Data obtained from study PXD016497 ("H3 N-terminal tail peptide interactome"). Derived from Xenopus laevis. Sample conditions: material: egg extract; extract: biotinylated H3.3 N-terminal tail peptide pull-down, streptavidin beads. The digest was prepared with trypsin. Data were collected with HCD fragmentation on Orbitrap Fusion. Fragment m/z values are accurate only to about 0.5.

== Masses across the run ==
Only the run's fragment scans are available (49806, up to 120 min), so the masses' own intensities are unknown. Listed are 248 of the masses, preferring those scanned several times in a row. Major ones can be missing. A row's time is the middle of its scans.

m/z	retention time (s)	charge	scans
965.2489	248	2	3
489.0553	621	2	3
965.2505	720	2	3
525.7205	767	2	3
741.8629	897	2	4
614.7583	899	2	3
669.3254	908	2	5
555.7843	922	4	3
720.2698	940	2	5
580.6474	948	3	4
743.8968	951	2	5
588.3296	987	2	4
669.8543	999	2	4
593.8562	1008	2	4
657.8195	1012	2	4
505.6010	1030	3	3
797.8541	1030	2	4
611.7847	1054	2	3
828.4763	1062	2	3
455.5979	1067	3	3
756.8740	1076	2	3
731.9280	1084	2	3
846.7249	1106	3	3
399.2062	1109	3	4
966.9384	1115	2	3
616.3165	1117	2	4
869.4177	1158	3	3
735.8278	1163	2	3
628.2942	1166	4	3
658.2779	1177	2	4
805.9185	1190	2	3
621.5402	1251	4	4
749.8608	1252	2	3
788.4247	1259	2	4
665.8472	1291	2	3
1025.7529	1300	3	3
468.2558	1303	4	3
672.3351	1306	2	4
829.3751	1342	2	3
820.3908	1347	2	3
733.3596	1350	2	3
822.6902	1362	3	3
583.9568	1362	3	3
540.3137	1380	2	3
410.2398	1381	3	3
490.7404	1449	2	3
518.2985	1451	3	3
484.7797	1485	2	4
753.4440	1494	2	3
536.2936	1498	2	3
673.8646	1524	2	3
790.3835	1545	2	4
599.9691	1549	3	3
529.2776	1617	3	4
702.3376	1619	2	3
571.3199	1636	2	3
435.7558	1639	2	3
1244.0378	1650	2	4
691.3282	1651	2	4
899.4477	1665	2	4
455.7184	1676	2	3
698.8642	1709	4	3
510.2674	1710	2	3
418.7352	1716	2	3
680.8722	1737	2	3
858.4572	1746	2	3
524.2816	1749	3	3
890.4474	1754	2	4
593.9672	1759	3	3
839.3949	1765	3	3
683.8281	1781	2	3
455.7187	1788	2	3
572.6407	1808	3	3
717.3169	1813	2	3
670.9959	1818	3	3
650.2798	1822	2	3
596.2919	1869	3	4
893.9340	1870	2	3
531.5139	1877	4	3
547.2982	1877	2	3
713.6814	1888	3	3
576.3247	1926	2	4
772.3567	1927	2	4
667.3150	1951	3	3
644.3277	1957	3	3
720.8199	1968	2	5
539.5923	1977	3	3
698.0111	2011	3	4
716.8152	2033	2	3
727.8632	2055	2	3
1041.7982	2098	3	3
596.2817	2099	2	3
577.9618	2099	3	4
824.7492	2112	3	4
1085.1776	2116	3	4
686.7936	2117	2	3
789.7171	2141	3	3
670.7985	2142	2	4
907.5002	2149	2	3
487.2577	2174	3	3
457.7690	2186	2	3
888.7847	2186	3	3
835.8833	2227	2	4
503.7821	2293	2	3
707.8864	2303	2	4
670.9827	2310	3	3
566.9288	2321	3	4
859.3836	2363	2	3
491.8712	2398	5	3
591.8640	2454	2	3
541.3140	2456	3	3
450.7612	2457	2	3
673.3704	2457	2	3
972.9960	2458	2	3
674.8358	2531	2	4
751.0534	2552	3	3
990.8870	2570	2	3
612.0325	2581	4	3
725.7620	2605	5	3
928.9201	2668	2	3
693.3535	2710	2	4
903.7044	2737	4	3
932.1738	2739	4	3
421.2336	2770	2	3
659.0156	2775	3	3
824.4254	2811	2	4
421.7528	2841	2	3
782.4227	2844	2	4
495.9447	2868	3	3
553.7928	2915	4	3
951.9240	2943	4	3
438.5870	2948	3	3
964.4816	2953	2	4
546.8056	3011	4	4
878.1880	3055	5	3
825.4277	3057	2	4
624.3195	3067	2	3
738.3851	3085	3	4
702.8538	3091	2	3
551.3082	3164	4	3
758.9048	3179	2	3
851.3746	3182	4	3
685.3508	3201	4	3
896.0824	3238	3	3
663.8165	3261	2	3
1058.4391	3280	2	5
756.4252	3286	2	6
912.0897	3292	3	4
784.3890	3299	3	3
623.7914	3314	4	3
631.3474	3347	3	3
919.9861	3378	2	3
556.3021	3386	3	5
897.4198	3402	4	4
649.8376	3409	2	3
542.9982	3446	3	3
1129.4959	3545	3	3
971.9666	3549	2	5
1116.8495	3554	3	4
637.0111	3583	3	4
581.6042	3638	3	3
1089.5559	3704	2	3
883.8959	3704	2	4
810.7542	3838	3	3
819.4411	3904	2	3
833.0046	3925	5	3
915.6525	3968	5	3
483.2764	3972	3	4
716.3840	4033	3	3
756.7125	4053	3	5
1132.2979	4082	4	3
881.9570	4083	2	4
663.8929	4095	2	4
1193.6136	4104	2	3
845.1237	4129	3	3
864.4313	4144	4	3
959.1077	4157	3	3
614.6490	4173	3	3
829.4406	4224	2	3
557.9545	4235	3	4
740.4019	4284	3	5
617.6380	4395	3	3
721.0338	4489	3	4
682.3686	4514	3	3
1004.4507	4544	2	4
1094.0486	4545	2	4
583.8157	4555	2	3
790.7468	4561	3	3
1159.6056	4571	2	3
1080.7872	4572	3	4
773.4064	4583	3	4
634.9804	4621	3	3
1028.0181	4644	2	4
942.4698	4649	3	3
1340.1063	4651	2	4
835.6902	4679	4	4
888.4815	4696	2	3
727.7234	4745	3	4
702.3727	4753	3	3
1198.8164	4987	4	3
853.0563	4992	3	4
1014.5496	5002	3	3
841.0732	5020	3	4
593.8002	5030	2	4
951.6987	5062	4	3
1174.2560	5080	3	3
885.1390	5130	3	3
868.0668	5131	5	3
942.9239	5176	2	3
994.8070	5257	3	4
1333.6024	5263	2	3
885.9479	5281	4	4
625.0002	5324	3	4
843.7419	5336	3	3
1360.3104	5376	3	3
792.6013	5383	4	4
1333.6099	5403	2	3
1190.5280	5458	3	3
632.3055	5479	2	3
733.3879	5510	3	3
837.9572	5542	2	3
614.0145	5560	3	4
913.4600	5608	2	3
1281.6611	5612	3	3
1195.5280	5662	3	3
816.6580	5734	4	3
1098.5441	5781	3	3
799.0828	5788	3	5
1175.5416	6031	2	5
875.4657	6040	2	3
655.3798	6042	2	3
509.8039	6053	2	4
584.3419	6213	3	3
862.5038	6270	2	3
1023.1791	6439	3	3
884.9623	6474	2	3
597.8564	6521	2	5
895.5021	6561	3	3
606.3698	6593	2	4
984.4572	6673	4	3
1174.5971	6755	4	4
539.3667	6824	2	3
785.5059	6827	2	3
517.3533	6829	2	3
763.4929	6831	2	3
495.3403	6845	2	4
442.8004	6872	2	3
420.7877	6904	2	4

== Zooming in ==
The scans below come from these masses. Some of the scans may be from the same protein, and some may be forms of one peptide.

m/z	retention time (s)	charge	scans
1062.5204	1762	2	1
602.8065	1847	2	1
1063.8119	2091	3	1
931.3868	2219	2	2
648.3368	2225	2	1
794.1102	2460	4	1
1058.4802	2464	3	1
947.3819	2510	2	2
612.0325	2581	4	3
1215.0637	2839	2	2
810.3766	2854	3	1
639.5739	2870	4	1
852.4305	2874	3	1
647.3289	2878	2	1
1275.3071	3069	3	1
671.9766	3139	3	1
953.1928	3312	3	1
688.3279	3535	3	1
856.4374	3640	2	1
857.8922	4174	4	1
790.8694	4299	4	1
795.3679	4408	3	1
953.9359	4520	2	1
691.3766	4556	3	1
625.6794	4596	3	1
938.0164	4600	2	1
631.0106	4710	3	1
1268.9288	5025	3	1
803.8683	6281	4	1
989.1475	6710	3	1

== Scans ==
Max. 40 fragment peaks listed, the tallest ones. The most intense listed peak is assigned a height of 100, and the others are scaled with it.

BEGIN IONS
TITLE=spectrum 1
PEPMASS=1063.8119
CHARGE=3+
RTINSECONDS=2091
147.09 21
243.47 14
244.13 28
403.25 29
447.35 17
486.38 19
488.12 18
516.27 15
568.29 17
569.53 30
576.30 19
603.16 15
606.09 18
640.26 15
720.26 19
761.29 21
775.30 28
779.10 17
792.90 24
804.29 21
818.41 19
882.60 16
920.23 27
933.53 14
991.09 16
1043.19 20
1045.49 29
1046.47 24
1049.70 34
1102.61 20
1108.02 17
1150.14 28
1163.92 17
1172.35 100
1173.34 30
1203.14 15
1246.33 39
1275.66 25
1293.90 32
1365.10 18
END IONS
Best hit: NEAM[+15.9949]AANEPEVNVAAAEVEADDDNEGDKKK (90%)
Source protein: Eukaryotic translation initiation factor 5B (LOC108709719, A0A8J1MFI4)
Assignments:
y1	147.09
b2	244.13
y3	403.25
y7	818.41
y8	933.53
y22^2+ or b11	1172.35
y24^2+	1293.90
y26^2+	1365.10

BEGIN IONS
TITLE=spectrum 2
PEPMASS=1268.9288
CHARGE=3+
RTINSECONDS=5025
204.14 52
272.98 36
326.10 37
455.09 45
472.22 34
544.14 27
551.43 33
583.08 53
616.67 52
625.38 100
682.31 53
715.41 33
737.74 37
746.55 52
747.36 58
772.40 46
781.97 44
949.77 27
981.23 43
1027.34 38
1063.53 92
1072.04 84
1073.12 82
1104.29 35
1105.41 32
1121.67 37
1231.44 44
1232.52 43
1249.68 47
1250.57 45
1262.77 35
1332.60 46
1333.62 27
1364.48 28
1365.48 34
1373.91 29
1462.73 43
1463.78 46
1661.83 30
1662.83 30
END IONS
Best hit: NWGSIKEAFSEIEAVPVEEQVETTETEATEEHGK at M+1 (40%) / N[+0.9840]WGSIKEAFSEIEAVPVEEQVETTETEATEEHGK (10%)
Source protein: Intracellular hyaluronan-binding protein 4.S (habp4.S, Q6NRY1), if the peptide is right
Assignments (best match):
y2	204.14
a2	272.98
b11^2+	625.38
y19^3+	715.41
b13^2+	746.55
b14^2+	781.97
y19^2+	1072.04
y20^2+	1121.67
y11	1231.44
y11 M+1	1232.52
b11	1249.68
b11 M+1	1250.57
precursor-H2O^3+	1262.77
y12	1332.60
y12 M+1	1333.62
b15	1661.83
b15 M+1	1662.83

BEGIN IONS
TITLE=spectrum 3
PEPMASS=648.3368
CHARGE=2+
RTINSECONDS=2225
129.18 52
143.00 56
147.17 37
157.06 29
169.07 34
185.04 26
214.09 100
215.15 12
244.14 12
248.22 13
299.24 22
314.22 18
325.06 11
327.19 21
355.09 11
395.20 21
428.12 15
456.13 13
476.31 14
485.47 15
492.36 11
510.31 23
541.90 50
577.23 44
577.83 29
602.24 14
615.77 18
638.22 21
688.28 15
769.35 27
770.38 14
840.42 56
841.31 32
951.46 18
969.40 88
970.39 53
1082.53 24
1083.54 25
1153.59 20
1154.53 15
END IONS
Best hit: AAALEAMKDFTK (99%)
Source protein: Stress-induced-phosphoprotein 1 (stip1, Q7ZWU1)
Assignments:
y1-H2O	129.18
b2	143.00
y1	147.17
b3	214.09
y2	248.22
a4	299.24
b4	327.19
y3	395.20
b5	456.13
y8-H2O^2+	476.31
y8^2+	485.47
y4	510.31
y9^2+	541.90
y10^2+	577.23
y5	638.22
y6	769.35
y6 M+1	770.38
y7	840.42
y7 M+1	841.31
y8-H2O	951.46
y8	969.40
y8 M+1	970.39
y9	1082.53
y10	1153.59
y10 M+1	1154.53

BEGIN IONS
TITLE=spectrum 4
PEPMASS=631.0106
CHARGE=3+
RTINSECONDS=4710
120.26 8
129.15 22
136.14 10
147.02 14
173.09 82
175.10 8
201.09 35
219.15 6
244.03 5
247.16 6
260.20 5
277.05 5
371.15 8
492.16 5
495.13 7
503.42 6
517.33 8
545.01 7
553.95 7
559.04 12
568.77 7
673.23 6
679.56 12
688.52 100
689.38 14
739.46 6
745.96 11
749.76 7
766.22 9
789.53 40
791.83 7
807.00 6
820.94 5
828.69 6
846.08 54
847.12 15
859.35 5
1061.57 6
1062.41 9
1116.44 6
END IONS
Best hit: SLLSDPSYRELIEQLK (90%)
Source protein: a variant or close relative of Stress-induced-phosphoprotein 1 (stip1, Q7ZWU1)
Assignments:
y1-H2O	129.15
imm. Y	136.14
y1	147.02
a2	173.09
b2	201.09
y2	260.20
y3-NH3	371.15
y4	517.33
y11-H2O^2+ or b12-NH3^2+	679.56
y11^2+	688.52
y12^2+	745.96
y13^2+	789.53
y14^2+	846.08

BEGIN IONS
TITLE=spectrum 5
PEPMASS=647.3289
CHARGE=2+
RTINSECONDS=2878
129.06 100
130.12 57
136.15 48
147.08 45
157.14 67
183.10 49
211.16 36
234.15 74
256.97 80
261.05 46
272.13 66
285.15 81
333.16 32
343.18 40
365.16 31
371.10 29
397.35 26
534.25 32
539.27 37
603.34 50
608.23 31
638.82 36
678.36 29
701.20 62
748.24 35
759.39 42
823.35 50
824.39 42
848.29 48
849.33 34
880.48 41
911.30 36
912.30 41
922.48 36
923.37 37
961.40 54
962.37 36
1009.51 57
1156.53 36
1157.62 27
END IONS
Best hit: HFEATDFLVSK (99%)
Source protein: Eukaryotic translation initiation factor 5B (LOC108709719, A0A8J1MFI4)
Assignments:
y1-H2O	129.06
y1	147.08
y2	234.15
a2	256.97
b2	285.15
y3	333.16
b6	701.20
b7	848.29
b7 M+1	849.33
y8	880.48
b8	961.40
b8 M+1	962.37
y9	1009.51
y10	1156.53
y10 M+1	1157.62

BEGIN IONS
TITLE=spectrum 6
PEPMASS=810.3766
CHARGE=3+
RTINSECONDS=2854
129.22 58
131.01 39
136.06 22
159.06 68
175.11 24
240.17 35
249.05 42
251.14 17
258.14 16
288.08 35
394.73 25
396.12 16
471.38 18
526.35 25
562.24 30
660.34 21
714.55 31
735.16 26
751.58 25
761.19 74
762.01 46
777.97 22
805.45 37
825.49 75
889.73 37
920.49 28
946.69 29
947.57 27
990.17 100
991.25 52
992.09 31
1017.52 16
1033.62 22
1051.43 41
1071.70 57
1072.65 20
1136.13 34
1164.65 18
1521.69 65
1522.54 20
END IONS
Best hit: SAEYSIEKPMEIMDQDKQMR (99%)
Source protein: Intracellular hyaluronan-binding protein 4.S (habp4.S, Q6NRY1)
Assignments:
a2	131.01
imm. Y	136.06
b2	159.06
y1	175.11
b3	288.08
y8^2+	526.35
y4	562.24
y5-NH3 or y16^3+	660.34
y17^3+	714.55
y12^2+	761.19
y6	805.45
y13^2+	825.49
y14^2+	889.73
y7	920.49
y15^2+	946.69
y16^2+	990.17
y8	1051.43
y17^2+	1071.70
y18^2+	1136.13
y9	1164.65
y12	1521.69
y12 M+1	1522.54

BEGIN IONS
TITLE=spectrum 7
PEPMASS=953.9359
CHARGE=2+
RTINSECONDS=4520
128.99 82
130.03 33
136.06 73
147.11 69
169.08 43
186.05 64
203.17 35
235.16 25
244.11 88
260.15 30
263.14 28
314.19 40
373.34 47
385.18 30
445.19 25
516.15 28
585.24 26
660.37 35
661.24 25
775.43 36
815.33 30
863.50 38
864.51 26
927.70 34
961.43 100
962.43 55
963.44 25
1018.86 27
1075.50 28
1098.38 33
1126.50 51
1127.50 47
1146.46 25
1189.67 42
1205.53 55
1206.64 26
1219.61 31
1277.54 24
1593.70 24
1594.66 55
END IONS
Best hit: GAGQSDDSDIWDDTALIK (99%)
Source protein: LOC398438 protein (LOC398438, Q7ZXB0)
Assignments:
b2	128.99
y1	147.11
b3	186.05
y2	260.15
b4	314.19
y3	373.34
b6	516.15
y6	660.37
y7	775.43
b9-H2O	815.33
y8	961.43
y8 M+1	962.43
y10	1189.67
y14	1593.70

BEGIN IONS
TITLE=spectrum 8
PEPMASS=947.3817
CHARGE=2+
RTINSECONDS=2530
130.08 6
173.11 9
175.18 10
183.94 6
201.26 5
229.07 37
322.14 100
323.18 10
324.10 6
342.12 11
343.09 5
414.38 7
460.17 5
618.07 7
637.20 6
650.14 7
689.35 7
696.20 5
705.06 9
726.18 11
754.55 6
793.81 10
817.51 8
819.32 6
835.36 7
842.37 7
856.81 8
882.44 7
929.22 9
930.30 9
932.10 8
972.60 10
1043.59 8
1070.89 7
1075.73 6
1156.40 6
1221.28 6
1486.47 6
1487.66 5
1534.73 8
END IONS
Best hit: NNISENEEESQYC[+31.9898]FR (35%)
Source protein: Intracellular hyaluronan-binding protein 4.S (habp4.S, Q6NRY1), if the peptide is right
Assignments:
y1	175.18
b2	229.07
y2	322.14
b3	342.12
y6	835.36

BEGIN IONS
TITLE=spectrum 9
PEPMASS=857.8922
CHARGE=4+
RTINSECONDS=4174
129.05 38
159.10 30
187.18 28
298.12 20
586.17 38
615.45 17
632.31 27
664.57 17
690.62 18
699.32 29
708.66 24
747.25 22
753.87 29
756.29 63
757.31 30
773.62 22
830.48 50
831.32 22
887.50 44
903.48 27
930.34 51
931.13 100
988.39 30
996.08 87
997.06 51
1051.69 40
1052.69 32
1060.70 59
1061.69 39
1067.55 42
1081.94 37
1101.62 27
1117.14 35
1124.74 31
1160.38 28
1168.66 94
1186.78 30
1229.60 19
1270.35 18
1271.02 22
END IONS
Best hit: VSEETNDDGFSQEMSLDEWKLLQDQNRSK (90%)
Source protein: Intracellular hyaluronan-binding protein 4.S (habp4.S, Q6NRY1)
Assignments:
y1-H2O	129.05
imm. W	159.10
b2	187.18
b3-H2O	298.12
y10^2+ or y5-NH3	615.45
y5	632.31
y16^3+	664.57
y11^2+	708.66
y6	747.25
y13^2+	830.48
y15^2+ or b9-NH3	930.34
y8	988.39
y16^2+	996.08
y17^2+	1060.70
y27^3+	1081.94
y9	1101.62
y18^2+	1124.74
y10	1229.60
y21^2+	1270.35

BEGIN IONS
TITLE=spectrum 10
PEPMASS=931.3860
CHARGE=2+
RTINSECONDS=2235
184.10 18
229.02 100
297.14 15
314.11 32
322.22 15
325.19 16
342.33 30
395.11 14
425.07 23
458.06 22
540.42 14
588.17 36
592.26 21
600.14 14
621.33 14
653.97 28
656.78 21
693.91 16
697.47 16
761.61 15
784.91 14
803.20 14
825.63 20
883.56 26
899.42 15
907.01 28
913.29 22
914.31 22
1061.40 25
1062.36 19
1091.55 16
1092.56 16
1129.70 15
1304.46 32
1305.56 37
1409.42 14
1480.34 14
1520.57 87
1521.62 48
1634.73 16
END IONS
Best hit: NNISENEEESQYCFR (99%)
Source protein: Intracellular hyaluronan-binding protein 4.S (habp4.S, Q6NRY1)
Assignments:
b2	229.02
a3	314.11
y2	322.22
b3-NH3	325.19
y3	425.07
y4	588.17
y6	803.20
b8-NH3	913.29
y8	1061.40
y8 M+1	1062.36
y10	1304.46
y12	1520.57
y12 M+1	1521.62

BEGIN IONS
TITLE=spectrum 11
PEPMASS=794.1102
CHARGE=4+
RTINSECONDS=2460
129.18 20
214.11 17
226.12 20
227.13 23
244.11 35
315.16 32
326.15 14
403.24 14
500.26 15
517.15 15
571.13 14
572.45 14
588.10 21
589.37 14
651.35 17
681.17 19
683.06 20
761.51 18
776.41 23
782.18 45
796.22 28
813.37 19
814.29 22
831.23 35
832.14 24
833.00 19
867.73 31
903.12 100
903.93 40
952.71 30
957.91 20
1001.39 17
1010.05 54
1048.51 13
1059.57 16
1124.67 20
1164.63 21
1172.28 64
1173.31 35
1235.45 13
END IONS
Best hit: NEAMAANEPEVNVAAAEVEADDDNEGDKKK (90%)
Source protein: Eukaryotic translation initiation factor 5B (LOC108709719, A0A8J1MFI4)
Assignments:
b2-H2O	226.12
b2-NH3	227.13
b2	244.11
b3	315.16
y3	403.24
y4-H2O or b5-NH3	500.26
b5	517.15
b6-NH3	571.13
b6	588.10
b8-H2O	813.37
b8-NH3	814.29
b8	831.23
y16^2+	867.73
y17^2+	903.12
y18^2+	952.71
y9	1048.51
y22^2+	1172.28
b24^2+	1235.45

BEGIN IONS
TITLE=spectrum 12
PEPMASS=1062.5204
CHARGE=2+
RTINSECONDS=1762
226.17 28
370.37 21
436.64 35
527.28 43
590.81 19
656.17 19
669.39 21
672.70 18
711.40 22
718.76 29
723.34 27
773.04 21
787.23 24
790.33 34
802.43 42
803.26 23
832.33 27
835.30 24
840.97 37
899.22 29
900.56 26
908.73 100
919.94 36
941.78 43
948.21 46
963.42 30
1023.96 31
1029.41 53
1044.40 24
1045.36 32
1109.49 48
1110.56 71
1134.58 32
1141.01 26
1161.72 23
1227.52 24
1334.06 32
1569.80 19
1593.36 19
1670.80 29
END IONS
Best hit: unassigned

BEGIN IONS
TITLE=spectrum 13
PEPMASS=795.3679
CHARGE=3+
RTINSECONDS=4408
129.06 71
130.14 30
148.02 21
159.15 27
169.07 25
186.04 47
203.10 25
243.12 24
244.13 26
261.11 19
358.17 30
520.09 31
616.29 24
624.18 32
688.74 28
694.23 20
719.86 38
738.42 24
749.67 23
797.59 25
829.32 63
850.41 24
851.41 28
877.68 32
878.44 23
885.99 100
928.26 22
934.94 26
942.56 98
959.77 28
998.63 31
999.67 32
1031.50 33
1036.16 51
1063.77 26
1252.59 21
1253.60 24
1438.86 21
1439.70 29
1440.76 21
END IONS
Against scan 7, the neutral mass is about 477.22 Da heavier. Recurring here: that scan's b2 and b3. Shifted by that mass: scan 7's y3 to 850.41 (y7 here), y7 to 1252.59 (y11 here), y8 to 1438.86 (y12 here).
Best hit: GAGQSDDSDIWDDTALIKAYDK (90%)
Source protein: LOC398438 protein (LOC398438, Q7ZXB0)
Assignments:
b2	129.06
imm. W	159.15
b3	186.04
y2-H2O	244.13
y5 or b12^2+	624.18
y12^2+	719.86
y7	850.41
y15^2+	877.68
b10-H2O	928.26
y16^2+	934.94
y18^2+	1036.16
y11	1252.59
y12	1438.86

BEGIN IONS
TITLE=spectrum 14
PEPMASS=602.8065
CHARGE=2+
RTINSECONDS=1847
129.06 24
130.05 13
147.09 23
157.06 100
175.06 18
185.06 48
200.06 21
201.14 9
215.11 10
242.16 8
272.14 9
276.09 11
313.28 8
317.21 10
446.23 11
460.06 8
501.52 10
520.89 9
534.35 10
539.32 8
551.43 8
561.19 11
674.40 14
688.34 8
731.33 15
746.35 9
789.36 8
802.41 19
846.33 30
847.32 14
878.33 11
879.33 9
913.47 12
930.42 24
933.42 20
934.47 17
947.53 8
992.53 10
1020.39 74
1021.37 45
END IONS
Best hit: ALSSGDLDEAVK (99%)
Source protein: a variant or close relative of Stress-induced-phosphoprotein 1 (stip1, Q7ZWU1)
Assignments:
y1-H2O	129.06
y1	147.09
a2	157.06
b2	185.06
b3	272.14
y3	317.21
y4	446.23
y5	561.19
y6	674.40
a8	731.33
y7	789.36
y8	846.33
y8 M+1	847.32
y9	933.42
y10	1020.39
y10 M+1	1021.37

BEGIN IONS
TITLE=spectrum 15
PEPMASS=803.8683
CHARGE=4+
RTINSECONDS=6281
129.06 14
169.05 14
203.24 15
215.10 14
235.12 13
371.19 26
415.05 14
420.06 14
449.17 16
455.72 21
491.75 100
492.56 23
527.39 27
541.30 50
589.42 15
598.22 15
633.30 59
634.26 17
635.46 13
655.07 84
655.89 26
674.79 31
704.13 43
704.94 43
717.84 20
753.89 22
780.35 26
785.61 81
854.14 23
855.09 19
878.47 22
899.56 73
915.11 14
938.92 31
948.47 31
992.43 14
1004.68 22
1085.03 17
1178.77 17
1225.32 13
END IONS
Best hit: REEAFPHDVINVLADAPNPDDPEDFPALA + a calcium ion in place of two protons (+37.947 Da) (site open) (40%)
Source protein: Intracellular hyaluronan-binding protein 4.S (habp4.S, Q6NRY1), if the peptide is right
Assignments:
a1	129.06
y2	203.24
y4	371.19
b3	415.05
b8^2+	491.75
b9^2+	541.30
b10^2+	598.22
y6 or b5	633.30
b11^2+	655.07
b12^2+	704.13
b15^2+	854.14
b25^3+	948.47

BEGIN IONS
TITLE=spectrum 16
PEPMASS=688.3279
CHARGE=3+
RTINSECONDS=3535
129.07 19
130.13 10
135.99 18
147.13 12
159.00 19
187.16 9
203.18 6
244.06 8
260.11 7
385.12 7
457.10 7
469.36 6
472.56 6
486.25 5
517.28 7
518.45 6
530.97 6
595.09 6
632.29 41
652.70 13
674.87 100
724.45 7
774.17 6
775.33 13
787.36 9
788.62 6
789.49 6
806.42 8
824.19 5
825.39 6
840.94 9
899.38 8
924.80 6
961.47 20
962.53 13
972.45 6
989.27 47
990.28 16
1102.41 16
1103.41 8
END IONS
Compared with scan 7, this peptide measures about 156.10 Da heavier. The peaks in common include scan 7's y1, y2, y7 and y8.
Best hit: RGAGQSDDSDIWDDTALIK (90%)
Source protein: LOC398438 protein (LOC398438, Q7ZXB0)
Assignments:
a1 or y1-H2O	129.07
y1	147.13
imm. W	159.00
y3^2+	187.16
y2	260.11
b10-H2O^2+	486.25
y7	775.33
b8	787.36
y8	961.47
y8 M+1	962.53
b10	989.27
b10 M+1	990.28
b11	1102.41
b11 M+1	1103.41

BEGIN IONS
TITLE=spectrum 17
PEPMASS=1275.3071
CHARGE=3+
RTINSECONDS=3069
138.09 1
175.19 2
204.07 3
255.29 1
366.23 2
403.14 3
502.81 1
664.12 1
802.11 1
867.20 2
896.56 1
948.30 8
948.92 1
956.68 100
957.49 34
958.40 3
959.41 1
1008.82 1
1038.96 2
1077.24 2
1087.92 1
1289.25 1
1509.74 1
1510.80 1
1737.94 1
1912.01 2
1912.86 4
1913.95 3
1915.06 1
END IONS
Best hit: QNNSTDCGLFLLQYVESFVQKPIENFDSPIHLK (50%)
Source protein: SUMO specific peptidase 7 L homeolog (senp7.L, B7TYL2), if the peptide is right
Assignments:
y16^2+ or y8	956.68
y16	1912.01
b17	1912.86
b17 M+1	1913.95

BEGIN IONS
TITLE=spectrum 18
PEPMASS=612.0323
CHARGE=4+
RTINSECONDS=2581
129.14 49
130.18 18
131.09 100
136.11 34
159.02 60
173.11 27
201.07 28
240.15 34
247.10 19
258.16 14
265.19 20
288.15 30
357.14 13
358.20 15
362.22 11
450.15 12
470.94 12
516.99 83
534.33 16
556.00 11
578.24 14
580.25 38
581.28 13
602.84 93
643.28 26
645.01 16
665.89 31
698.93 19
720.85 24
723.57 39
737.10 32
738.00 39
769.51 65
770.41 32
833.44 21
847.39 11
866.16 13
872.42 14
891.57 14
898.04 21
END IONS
Compared with scan 6, this peptide measures about 15.99 Da heavier. Recurring here: scan 6's b2 and b3. Shifted by that mass, divided by the ion's charge: that scan's y4 to 578.24, y8^2+ to 534.33, y12^2+ to 769.51, y13^2+ to 833.44, y14^2+ to 898.04.
Best hit: SAEYSIEKPMEIMDQDKQM[+15.9949]R (85%)
Source protein: Intracellular hyaluronan-binding protein 4.S (habp4.S, Q6NRY1)
Assignments:
a2	131.09
imm. Y	136.11
b2	159.02
b3	288.15
y3	450.15
y8^2+	534.33
y13^3+	556.00
y4	578.24
y16^3+	665.89
y11^2+	720.85
y12^2+	769.51
y13^2+	833.44
y14^2+	898.04

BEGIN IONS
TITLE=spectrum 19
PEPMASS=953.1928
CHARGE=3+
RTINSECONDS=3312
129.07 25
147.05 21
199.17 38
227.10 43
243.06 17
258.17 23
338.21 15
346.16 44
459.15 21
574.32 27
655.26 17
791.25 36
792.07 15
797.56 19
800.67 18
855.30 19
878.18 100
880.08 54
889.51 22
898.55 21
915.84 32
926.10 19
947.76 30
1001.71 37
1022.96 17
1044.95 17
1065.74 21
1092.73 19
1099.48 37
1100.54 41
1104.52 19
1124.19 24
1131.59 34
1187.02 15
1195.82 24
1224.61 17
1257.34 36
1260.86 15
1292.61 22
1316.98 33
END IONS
Best hit: LILEQMQKDPQALSDHLKNPVIAQK (99%)
Source protein: Stress-induced-phosphoprotein 1 (stip1, Q7ZWU1)
Assignments:
y1-H2O	129.07
y1	147.05
a2	199.17
b2	227.10
y2-NH3	258.17
y3	346.16
y4	459.15
y10^2+	574.32
y6	655.26
b21^3+	800.67
y23^3+	878.18
y16^2+	880.08
y18^2+	1001.71
b18^2+	1044.95
y19^2+	1065.74
b9	1099.48
y20^2+	1131.59
b23^2+	1292.61

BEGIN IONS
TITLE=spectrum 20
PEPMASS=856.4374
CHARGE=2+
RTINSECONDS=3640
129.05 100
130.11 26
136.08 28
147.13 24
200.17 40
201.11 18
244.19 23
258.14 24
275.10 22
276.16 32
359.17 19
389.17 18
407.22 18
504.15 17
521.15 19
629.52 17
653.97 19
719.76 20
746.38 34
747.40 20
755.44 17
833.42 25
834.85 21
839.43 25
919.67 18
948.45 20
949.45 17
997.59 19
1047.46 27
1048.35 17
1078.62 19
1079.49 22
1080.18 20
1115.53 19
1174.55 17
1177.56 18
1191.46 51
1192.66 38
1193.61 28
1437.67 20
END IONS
Best hit: KFMNPFNSPNLFQK (99%)
Source protein: Stress-induced-phosphoprotein 1 (stip1, Q7ZWU1)
Assignments:
y1-H2O	129.05
y1	147.13
b2-H2O or y2-NH3	258.14
y2	275.10
b2	276.16
b3-H2O	389.17
b3	407.22
b4-NH3	504.15
b4	521.15
y6	746.38
y7	833.42
b8-H2O	948.45
y10-NH3	1174.55
b10	1177.56
y10	1191.46
y10 M+1	1192.66
b12	1437.67

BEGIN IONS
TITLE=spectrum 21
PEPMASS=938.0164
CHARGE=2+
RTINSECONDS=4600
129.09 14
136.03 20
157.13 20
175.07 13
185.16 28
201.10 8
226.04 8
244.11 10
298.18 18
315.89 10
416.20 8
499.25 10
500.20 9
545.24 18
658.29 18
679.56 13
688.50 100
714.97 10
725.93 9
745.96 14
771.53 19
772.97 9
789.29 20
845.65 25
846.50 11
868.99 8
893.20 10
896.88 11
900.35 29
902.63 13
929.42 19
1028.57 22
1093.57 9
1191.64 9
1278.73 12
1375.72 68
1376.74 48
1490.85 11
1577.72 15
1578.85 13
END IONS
Best hit: ALLSDPSYKELIEQLR (99%)
Source protein: Stress-induced-phosphoprotein 1 (stip1, Q7ZWU1)
Assignments:
imm. Y	136.03
a2 or y1-H2O	157.13
y1	175.07
b2	185.16
b3	298.18
y3	416.20
y4	545.24
y5	658.29
y11-H2O^2+	679.56
y11^2+	688.50
y12^2+	745.96
y6	771.53
y13^2+	789.29
y7	900.35
y15^2+	902.63
y8	1028.57
y9	1191.64
y10	1278.73
y11	1375.72
y11 M+1	1376.74
y12	1490.85
y13	1577.72
y13 M+1	1578.85

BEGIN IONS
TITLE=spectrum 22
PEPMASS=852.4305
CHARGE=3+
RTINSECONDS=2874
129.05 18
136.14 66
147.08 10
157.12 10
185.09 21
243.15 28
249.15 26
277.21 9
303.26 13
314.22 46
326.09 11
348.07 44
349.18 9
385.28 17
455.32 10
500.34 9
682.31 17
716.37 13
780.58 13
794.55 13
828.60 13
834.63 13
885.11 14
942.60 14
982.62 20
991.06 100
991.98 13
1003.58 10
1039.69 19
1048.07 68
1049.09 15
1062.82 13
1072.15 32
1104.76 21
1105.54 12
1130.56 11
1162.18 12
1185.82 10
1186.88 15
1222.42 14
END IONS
Best hit: LAYINPDLAFEEKNKGNESFQK (90%)
Source protein: a variant or close relative of Stress-induced-phosphoprotein 1 (stip1, Q7ZWU1)
Assignments:
y1-H2O	129.05
imm. Y	136.14
y1	147.08
a2	157.12
b2	185.09
b3	348.07
y14^2+	828.60
y15^2+	885.11
y16^2+	942.60
y17^2+	991.06
y18^2+	1048.07
y19^2+	1104.76

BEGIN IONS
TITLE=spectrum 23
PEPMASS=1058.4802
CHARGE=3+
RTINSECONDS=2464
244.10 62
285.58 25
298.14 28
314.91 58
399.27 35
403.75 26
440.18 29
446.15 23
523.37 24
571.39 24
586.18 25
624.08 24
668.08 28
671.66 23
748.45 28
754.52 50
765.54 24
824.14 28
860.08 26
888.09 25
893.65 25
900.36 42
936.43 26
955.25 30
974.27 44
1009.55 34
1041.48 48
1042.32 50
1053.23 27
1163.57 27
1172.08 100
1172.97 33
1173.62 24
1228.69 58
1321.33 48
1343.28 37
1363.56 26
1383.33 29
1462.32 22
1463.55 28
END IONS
Same neutral mass as scan 11, in a different charge state and at about the same time. The peaks in common include that scan's b2, b3 and y22^2+.
Best hit: NEAMAANEPEVNVAAAEVEADDDNEGDKKK (90%)
Source protein: Eukaryotic translation initiation factor 5B (LOC108709719, A0A8J1MFI4)
Assignments:
b2	244.10
b3-NH3	298.14
b3	314.91
b4	446.15
y19^2+	1009.55
y10	1163.57
y22^2+	1172.08
y12	1363.56

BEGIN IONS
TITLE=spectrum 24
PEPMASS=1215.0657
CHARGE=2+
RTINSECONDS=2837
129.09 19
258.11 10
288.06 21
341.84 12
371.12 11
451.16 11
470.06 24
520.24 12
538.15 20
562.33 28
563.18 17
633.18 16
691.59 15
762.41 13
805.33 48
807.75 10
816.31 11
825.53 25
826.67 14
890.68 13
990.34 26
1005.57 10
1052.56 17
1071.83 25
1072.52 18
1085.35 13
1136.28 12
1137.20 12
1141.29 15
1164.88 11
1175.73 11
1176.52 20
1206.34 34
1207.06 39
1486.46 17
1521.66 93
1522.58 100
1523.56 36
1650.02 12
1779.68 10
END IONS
Same neutral mass as scan 6, at another charge and at about the same time. Shared peaks include scan 6's b3, y4, y6, y12, y13^2+ and y18^2+.
Best hit: SAEYSIEKPMEIMDQDKQMR (99%)
Source protein: Intracellular hyaluronan-binding protein 4.S (habp4.S, Q6NRY1)
Assignments:
b3	288.06
b4	451.16
b5-H2O	520.24
b5	538.15
y4	562.33
b6-H2O	633.18
b7-H2O	762.41
y6	805.33
y13-H2O^2+	816.31
y13^2+	825.53
b9	1005.57
y18^2+	1136.28
precursor-H2O^2+	1206.34
y12	1521.66
y12 M+1	1522.58

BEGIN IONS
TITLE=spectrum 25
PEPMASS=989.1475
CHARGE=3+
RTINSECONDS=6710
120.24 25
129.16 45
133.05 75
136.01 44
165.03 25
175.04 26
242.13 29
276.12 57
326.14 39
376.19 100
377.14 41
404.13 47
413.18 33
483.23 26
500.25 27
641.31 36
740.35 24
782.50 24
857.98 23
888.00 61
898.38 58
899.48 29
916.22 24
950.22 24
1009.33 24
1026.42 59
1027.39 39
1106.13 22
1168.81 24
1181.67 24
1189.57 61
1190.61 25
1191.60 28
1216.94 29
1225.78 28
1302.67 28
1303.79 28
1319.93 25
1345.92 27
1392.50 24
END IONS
Best hit: FQQLLDDESDPLDFLYQSAVEVTHR (99%)
Source protein: Intracellular hyaluronan-binding protein 4.S (habp4.S, Q6NRY1)
Assignments:
imm. Y	136.01
y1	175.04
b2	276.12
a3	376.19
b3	404.13
y3	413.18
b4-NH3	500.25
y5	641.31
y6	740.35
y15^2+	888.00
y8	898.38
y8 M+1	899.48
y9	1026.42
y9 M+1	1027.39
y20^2+	1168.81
y10	1189.57
y10 M+1	1190.61
b10	1191.60
y11	1302.67
y11 M+1	1303.79
y23^2+	1345.92

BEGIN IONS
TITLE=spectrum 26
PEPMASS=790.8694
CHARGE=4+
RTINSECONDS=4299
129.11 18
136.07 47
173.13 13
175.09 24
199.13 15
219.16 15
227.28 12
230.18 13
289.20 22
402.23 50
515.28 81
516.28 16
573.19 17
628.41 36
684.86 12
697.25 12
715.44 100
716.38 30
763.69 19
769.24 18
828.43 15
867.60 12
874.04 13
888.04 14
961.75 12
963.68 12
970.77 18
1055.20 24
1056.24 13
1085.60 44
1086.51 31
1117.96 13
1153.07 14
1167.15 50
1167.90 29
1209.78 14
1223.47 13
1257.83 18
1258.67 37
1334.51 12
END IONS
Best hit: QHHSEALSFGSSWEVEEECCGISVQILR (90%)
Source protein: PH domain leucine-rich repeat-containing protein phosphatase 2 (XELAEV_18004713mg, A0AA97PZA0)
Assignments:
y1	175.09
b7^2+	402.23
y5	628.41
y6	715.44
y6 M+1	716.38
y7	828.43
y8-H2O	867.60
b17^2+	970.77
b21^2+	1167.15
b22^2+	1223.47

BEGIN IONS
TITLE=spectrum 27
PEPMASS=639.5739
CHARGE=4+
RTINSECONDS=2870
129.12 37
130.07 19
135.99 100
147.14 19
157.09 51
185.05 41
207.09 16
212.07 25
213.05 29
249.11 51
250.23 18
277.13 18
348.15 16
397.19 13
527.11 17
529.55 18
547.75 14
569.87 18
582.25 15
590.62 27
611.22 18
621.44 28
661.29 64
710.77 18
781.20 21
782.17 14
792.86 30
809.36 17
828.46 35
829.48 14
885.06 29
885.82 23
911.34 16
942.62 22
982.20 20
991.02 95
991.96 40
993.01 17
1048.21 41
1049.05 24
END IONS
The same neutral mass as scan 22, in a different charge state and at about the same time. Recurring here: scan 22's b2, b3, y1, y14^2+, y15^2+, y16^2+, y17^2+ and y18^2+.
Best hit: LAYINPDLAFEEKNKGNESFQK (99%)
Source protein: a variant or close relative of Stress-induced-phosphoprotein 1 (stip1, Q7ZWU1)
Assignments:
y1-H2O	129.12
imm. Y	135.99
y1	147.14
a2	157.09
b2	185.05
b3	348.15
y15^3+ or y10^2+	590.62
y17^3+	661.29
y13^2+	792.86
y7	809.36
y14^2+	828.46
y15^2+	885.06
y16^2+	942.62
y17-H2O^2+	982.20
y17^2+	991.02
y18^2+	1048.21

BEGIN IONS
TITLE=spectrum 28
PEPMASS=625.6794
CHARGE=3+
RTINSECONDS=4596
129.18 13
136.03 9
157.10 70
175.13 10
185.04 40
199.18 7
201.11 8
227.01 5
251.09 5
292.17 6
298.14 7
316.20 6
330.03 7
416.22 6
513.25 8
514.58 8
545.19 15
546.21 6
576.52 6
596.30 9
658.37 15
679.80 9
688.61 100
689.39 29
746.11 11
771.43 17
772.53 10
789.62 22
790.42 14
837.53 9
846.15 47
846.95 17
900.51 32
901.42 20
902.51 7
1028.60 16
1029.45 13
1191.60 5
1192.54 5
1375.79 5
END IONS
Same neutral mass as scan 21, in a different charge state and at about the same time. Recurring here: scan 21's y6, y7, y8, y9, y11, y11^2+, y12^2+ and y13^2+.
Best hit: ALLSDPSYKELIEQLR (99%)
Source protein: Stress-induced-phosphoprotein 1 (stip1, Q7ZWU1)
Assignments:
imm. Y	136.03
a2 or y1-H2O	157.10
y1	175.13
b2	185.04
b3	298.14
y3	416.22
y4	545.19
y4 M+1	546.21
y9^2+	596.30
y5	658.37
y11-NH3^2+ or y11-H2O^2+	679.80
y11^2+	688.61
y12^2+	746.11
y6	771.43
y6 M+1	772.53
y13^2+	789.62
y14^2+	846.15
y7	900.51
y7 M+1	901.42
y8	1028.60
y8 M+1	1029.45
y9	1191.60
y11	1375.79

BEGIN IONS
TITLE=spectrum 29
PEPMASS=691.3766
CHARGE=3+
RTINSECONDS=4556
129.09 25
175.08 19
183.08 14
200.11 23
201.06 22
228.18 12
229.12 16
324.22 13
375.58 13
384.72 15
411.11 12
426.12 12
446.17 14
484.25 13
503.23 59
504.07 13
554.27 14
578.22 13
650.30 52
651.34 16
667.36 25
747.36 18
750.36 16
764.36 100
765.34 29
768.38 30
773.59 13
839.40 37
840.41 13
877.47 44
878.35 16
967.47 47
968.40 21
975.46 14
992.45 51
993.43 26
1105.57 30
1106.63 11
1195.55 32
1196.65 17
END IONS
Best hit: KPVNDITAQLDINFGSLAR (99%)
Source protein: Intracellular hyaluronan-binding protein 4.S (habp4.S, Q6NRY1)
Assignments:
y1	175.08
y2-H2O	228.18
y2-NH3	229.12
b7^2+	384.72
y4	446.17
b9^2+	484.25
y5	503.23
y5 M+1	504.07
b5	554.27
y6	650.30
y6 M+1	651.34
b6	667.36
y7-NH3	747.36
b7-H2O	750.36
y7	764.36
y7 M+1	765.34
b7	768.38
b8	839.40
b8 M+1	840.41
y8	877.47
y8 M+1	878.35
b9	967.47
b9 M+1	968.40
y9-NH3	975.46
y9	992.45
y9 M+1	993.43
y10	1105.57
y10 M+1	1106.63
b11	1195.55
b11 M+1	1196.65

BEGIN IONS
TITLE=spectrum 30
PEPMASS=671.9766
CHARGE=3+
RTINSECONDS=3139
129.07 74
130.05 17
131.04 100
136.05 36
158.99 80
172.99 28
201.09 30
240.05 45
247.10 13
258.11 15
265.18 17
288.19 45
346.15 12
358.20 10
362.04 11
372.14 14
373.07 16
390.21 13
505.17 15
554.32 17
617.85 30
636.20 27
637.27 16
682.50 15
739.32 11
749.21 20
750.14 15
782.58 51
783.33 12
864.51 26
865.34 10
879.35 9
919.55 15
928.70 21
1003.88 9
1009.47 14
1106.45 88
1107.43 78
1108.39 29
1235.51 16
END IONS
Against scan 6, this peptide measures about 415.20 Da lighter. The peaks in common include scan 6's b2 and b3. Moved by the same mass: scan 6's y6 to 390.21 (y3 here), y7 to 505.17 (y4 here), y8 to 636.20 (y5 here), y9 to 749.21 (y6 here), y12 to 1106.45 (y9 here).
Best hit: SAEYSIEKPMEIMDQDK (99%)
Source protein: Intracellular hyaluronan-binding protein 4.S (habp4.S, Q6NRY1)
Assignments:
y1-H2O	129.07
a2	131.04
imm. Y	136.05
b2	158.99
b3	288.19
y3-H2O	372.14
y3-NH3	373.07
y3	390.21
y4	505.17
y10^2+	617.85
y5	636.20
y11^2+	682.50
y12^2+	739.32
y6	749.21
y13^2+	782.58
y15-H2O^2+	919.55
y15^2+	928.70
y8	1009.47
y9	1106.45
y9 M+1	1107.43

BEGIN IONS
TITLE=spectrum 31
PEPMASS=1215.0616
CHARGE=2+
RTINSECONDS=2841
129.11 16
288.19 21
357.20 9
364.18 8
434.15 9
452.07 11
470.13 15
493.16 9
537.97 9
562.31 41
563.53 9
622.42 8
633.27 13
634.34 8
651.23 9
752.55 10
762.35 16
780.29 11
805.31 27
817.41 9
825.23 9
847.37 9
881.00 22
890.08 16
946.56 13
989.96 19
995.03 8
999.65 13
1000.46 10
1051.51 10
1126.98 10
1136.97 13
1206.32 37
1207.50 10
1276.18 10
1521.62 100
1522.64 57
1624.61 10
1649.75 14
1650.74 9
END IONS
The same neutral mass as scan 6, in a different charge state and at about the same time. Recurring here: scan 6's y4, y6, y8, y12, y13^2+, y14^2+ and y15^2+.
Best hit: SAEYSIEKPMEIMDQDKQMR (99%)
Source protein: Intracellular hyaluronan-binding protein 4.S (habp4.S, Q6NRY1)
Assignments:
b3 or y2-H2O	288.19
y3	434.15
b5	537.97
y4	562.31
b6-H2O	633.27
b6	651.23
y12-H2O^2+ or a7	752.55
b7-H2O	762.35
b7	780.29
y6	805.31
y13^2+	825.23
y14-H2O^2+	881.00
y14^2+	890.08
y15^2+	946.56
y8	1051.51
y18-H2O^2+	1126.98
precursor-H2O^2+	1206.32
y12	1521.62
y12 M+1	1522.64
b14	1624.61
y13	1649.75
y13 M+1	1650.74

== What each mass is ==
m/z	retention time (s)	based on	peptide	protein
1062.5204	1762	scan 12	unknown	-
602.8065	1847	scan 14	ALSSGDLDEAVK	a variant or close relative of stip1
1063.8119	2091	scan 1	NEAM[+15.9949]AANEPEVNVAAAEVEADDDNEGDKKK	Eukaryotic translation initiation factor 5B (A0A8J1MFI4)
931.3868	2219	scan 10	NNISENEEESQYCFR	habp4.S
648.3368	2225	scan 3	AAALEAMKDFTK	stip1
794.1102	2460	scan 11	NEAMAANEPEVNVAAAEVEADDDNEGDKKK	Eukaryotic translation initiation factor 5B (A0A8J1MFI4)
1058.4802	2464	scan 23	NEAMAANEPEVNVAAAEVEADDDNEGDKKK	Eukaryotic translation initiation factor 5B (A0A8J1MFI4)
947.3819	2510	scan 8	NNISENEEESQYC[+31.9898]FR (only a guess)	habp4.S, if the peptide is right
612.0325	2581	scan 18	SAEYSIEKPMEIMDQDKQM[+15.9949]R	habp4.S
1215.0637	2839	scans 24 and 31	SAEYSIEKPMEIMDQDKQMR	habp4.S
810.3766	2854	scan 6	SAEYSIEKPMEIMDQDKQMR	habp4.S
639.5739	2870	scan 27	LAYINPDLAFEEKNKGNESFQK	a variant or close relative of stip1
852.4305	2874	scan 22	LAYINPDLAFEEKNKGNESFQK	a variant or close relative of stip1
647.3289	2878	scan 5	HFEATDFLVSK	Eukaryotic translation initiation factor 5B (A0A8J1MFI4)
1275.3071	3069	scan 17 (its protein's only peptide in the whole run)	QNNSTDCGLFLLQYVESFVQKPIENFDSPIHLK (uncertain)	senp7.L, if the peptide is right (rests on one peptide)
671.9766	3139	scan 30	SAEYSIEKPMEIMDQDK	habp4.S
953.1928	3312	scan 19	LILEQMQKDPQALSDHLKNPVIAQK	stip1
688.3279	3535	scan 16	RGAGQSDDSDIWDDTALIK	LOC398438 protein (Q7ZXB0)
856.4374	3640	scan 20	KFMNPFNSPNLFQK	stip1
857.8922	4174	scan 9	VSEETNDDGFSQEMSLDEWKLLQDQNRSK	habp4.S
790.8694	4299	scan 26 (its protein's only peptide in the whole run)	QHHSEALSFGSSWEVEEECCGISVQILR	PH domain leucine-rich repeat-containing protein phosphatase 2 (A0AA97PZA0) (rests on one peptide)
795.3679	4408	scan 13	GAGQSDDSDIWDDTALIKAYDK	LOC398438 protein (Q7ZXB0)
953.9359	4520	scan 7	GAGQSDDSDIWDDTALIK	LOC398438 protein (Q7ZXB0)
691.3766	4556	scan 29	KPVNDITAQLDINFGSLAR	habp4.S
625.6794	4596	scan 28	ALLSDPSYKELIEQLR	stip1
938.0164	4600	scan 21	ALLSDPSYKELIEQLR	stip1
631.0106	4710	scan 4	SLLSDPSYRELIEQLK	a variant or close relative of stip1
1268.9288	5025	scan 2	NWGSIKEAFSEIEAVPVEEQVETTETEATEEHGK at M+1 (only a guess)	habp4.S, if the peptide is right
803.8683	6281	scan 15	REEAFPHDVINVLADAPNPDDPEDFPALA plus a calcium ion in place of two protons (+37.947 Da), site not determined (only a guess)	habp4.S, if the peptide is right
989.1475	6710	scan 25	FQQLLDDESDPLDFLYQSAVEVTHR	habp4.S

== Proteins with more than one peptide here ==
- Scans 1, 5, 11 and 23: 2 peptides of Eukaryotic translation initiation factor 5B (LOC108709719, A0A8J1MFI4). These scans cover residues 271-300 and 1170-1180 of its 1215 residues.
- Scans 3, 4, 14, 19, 20, 21, 22, 27 and 28: 7 peptides of Stress-induced-phosphoprotein 1 (stip1, Q7ZWU1) or of its close relatives.
- Scans 6, 9, 10, 18, 24, 25, 29, 30 and 31: 6 peptides of Intracellular hyaluronan-binding protein 4.S (habp4.S, Q6NRY1). These scans cover residues 30-54, 140-159, 248-276 and 302-335 of its 379 residues. Scans 2, 8 and 15 may belong here too.
- Scans 7, 13 and 16: 3 peptides of LOC398438 protein (LOC398438, Q7ZXB0). These scans cover residues 22-44 of its 290 residues.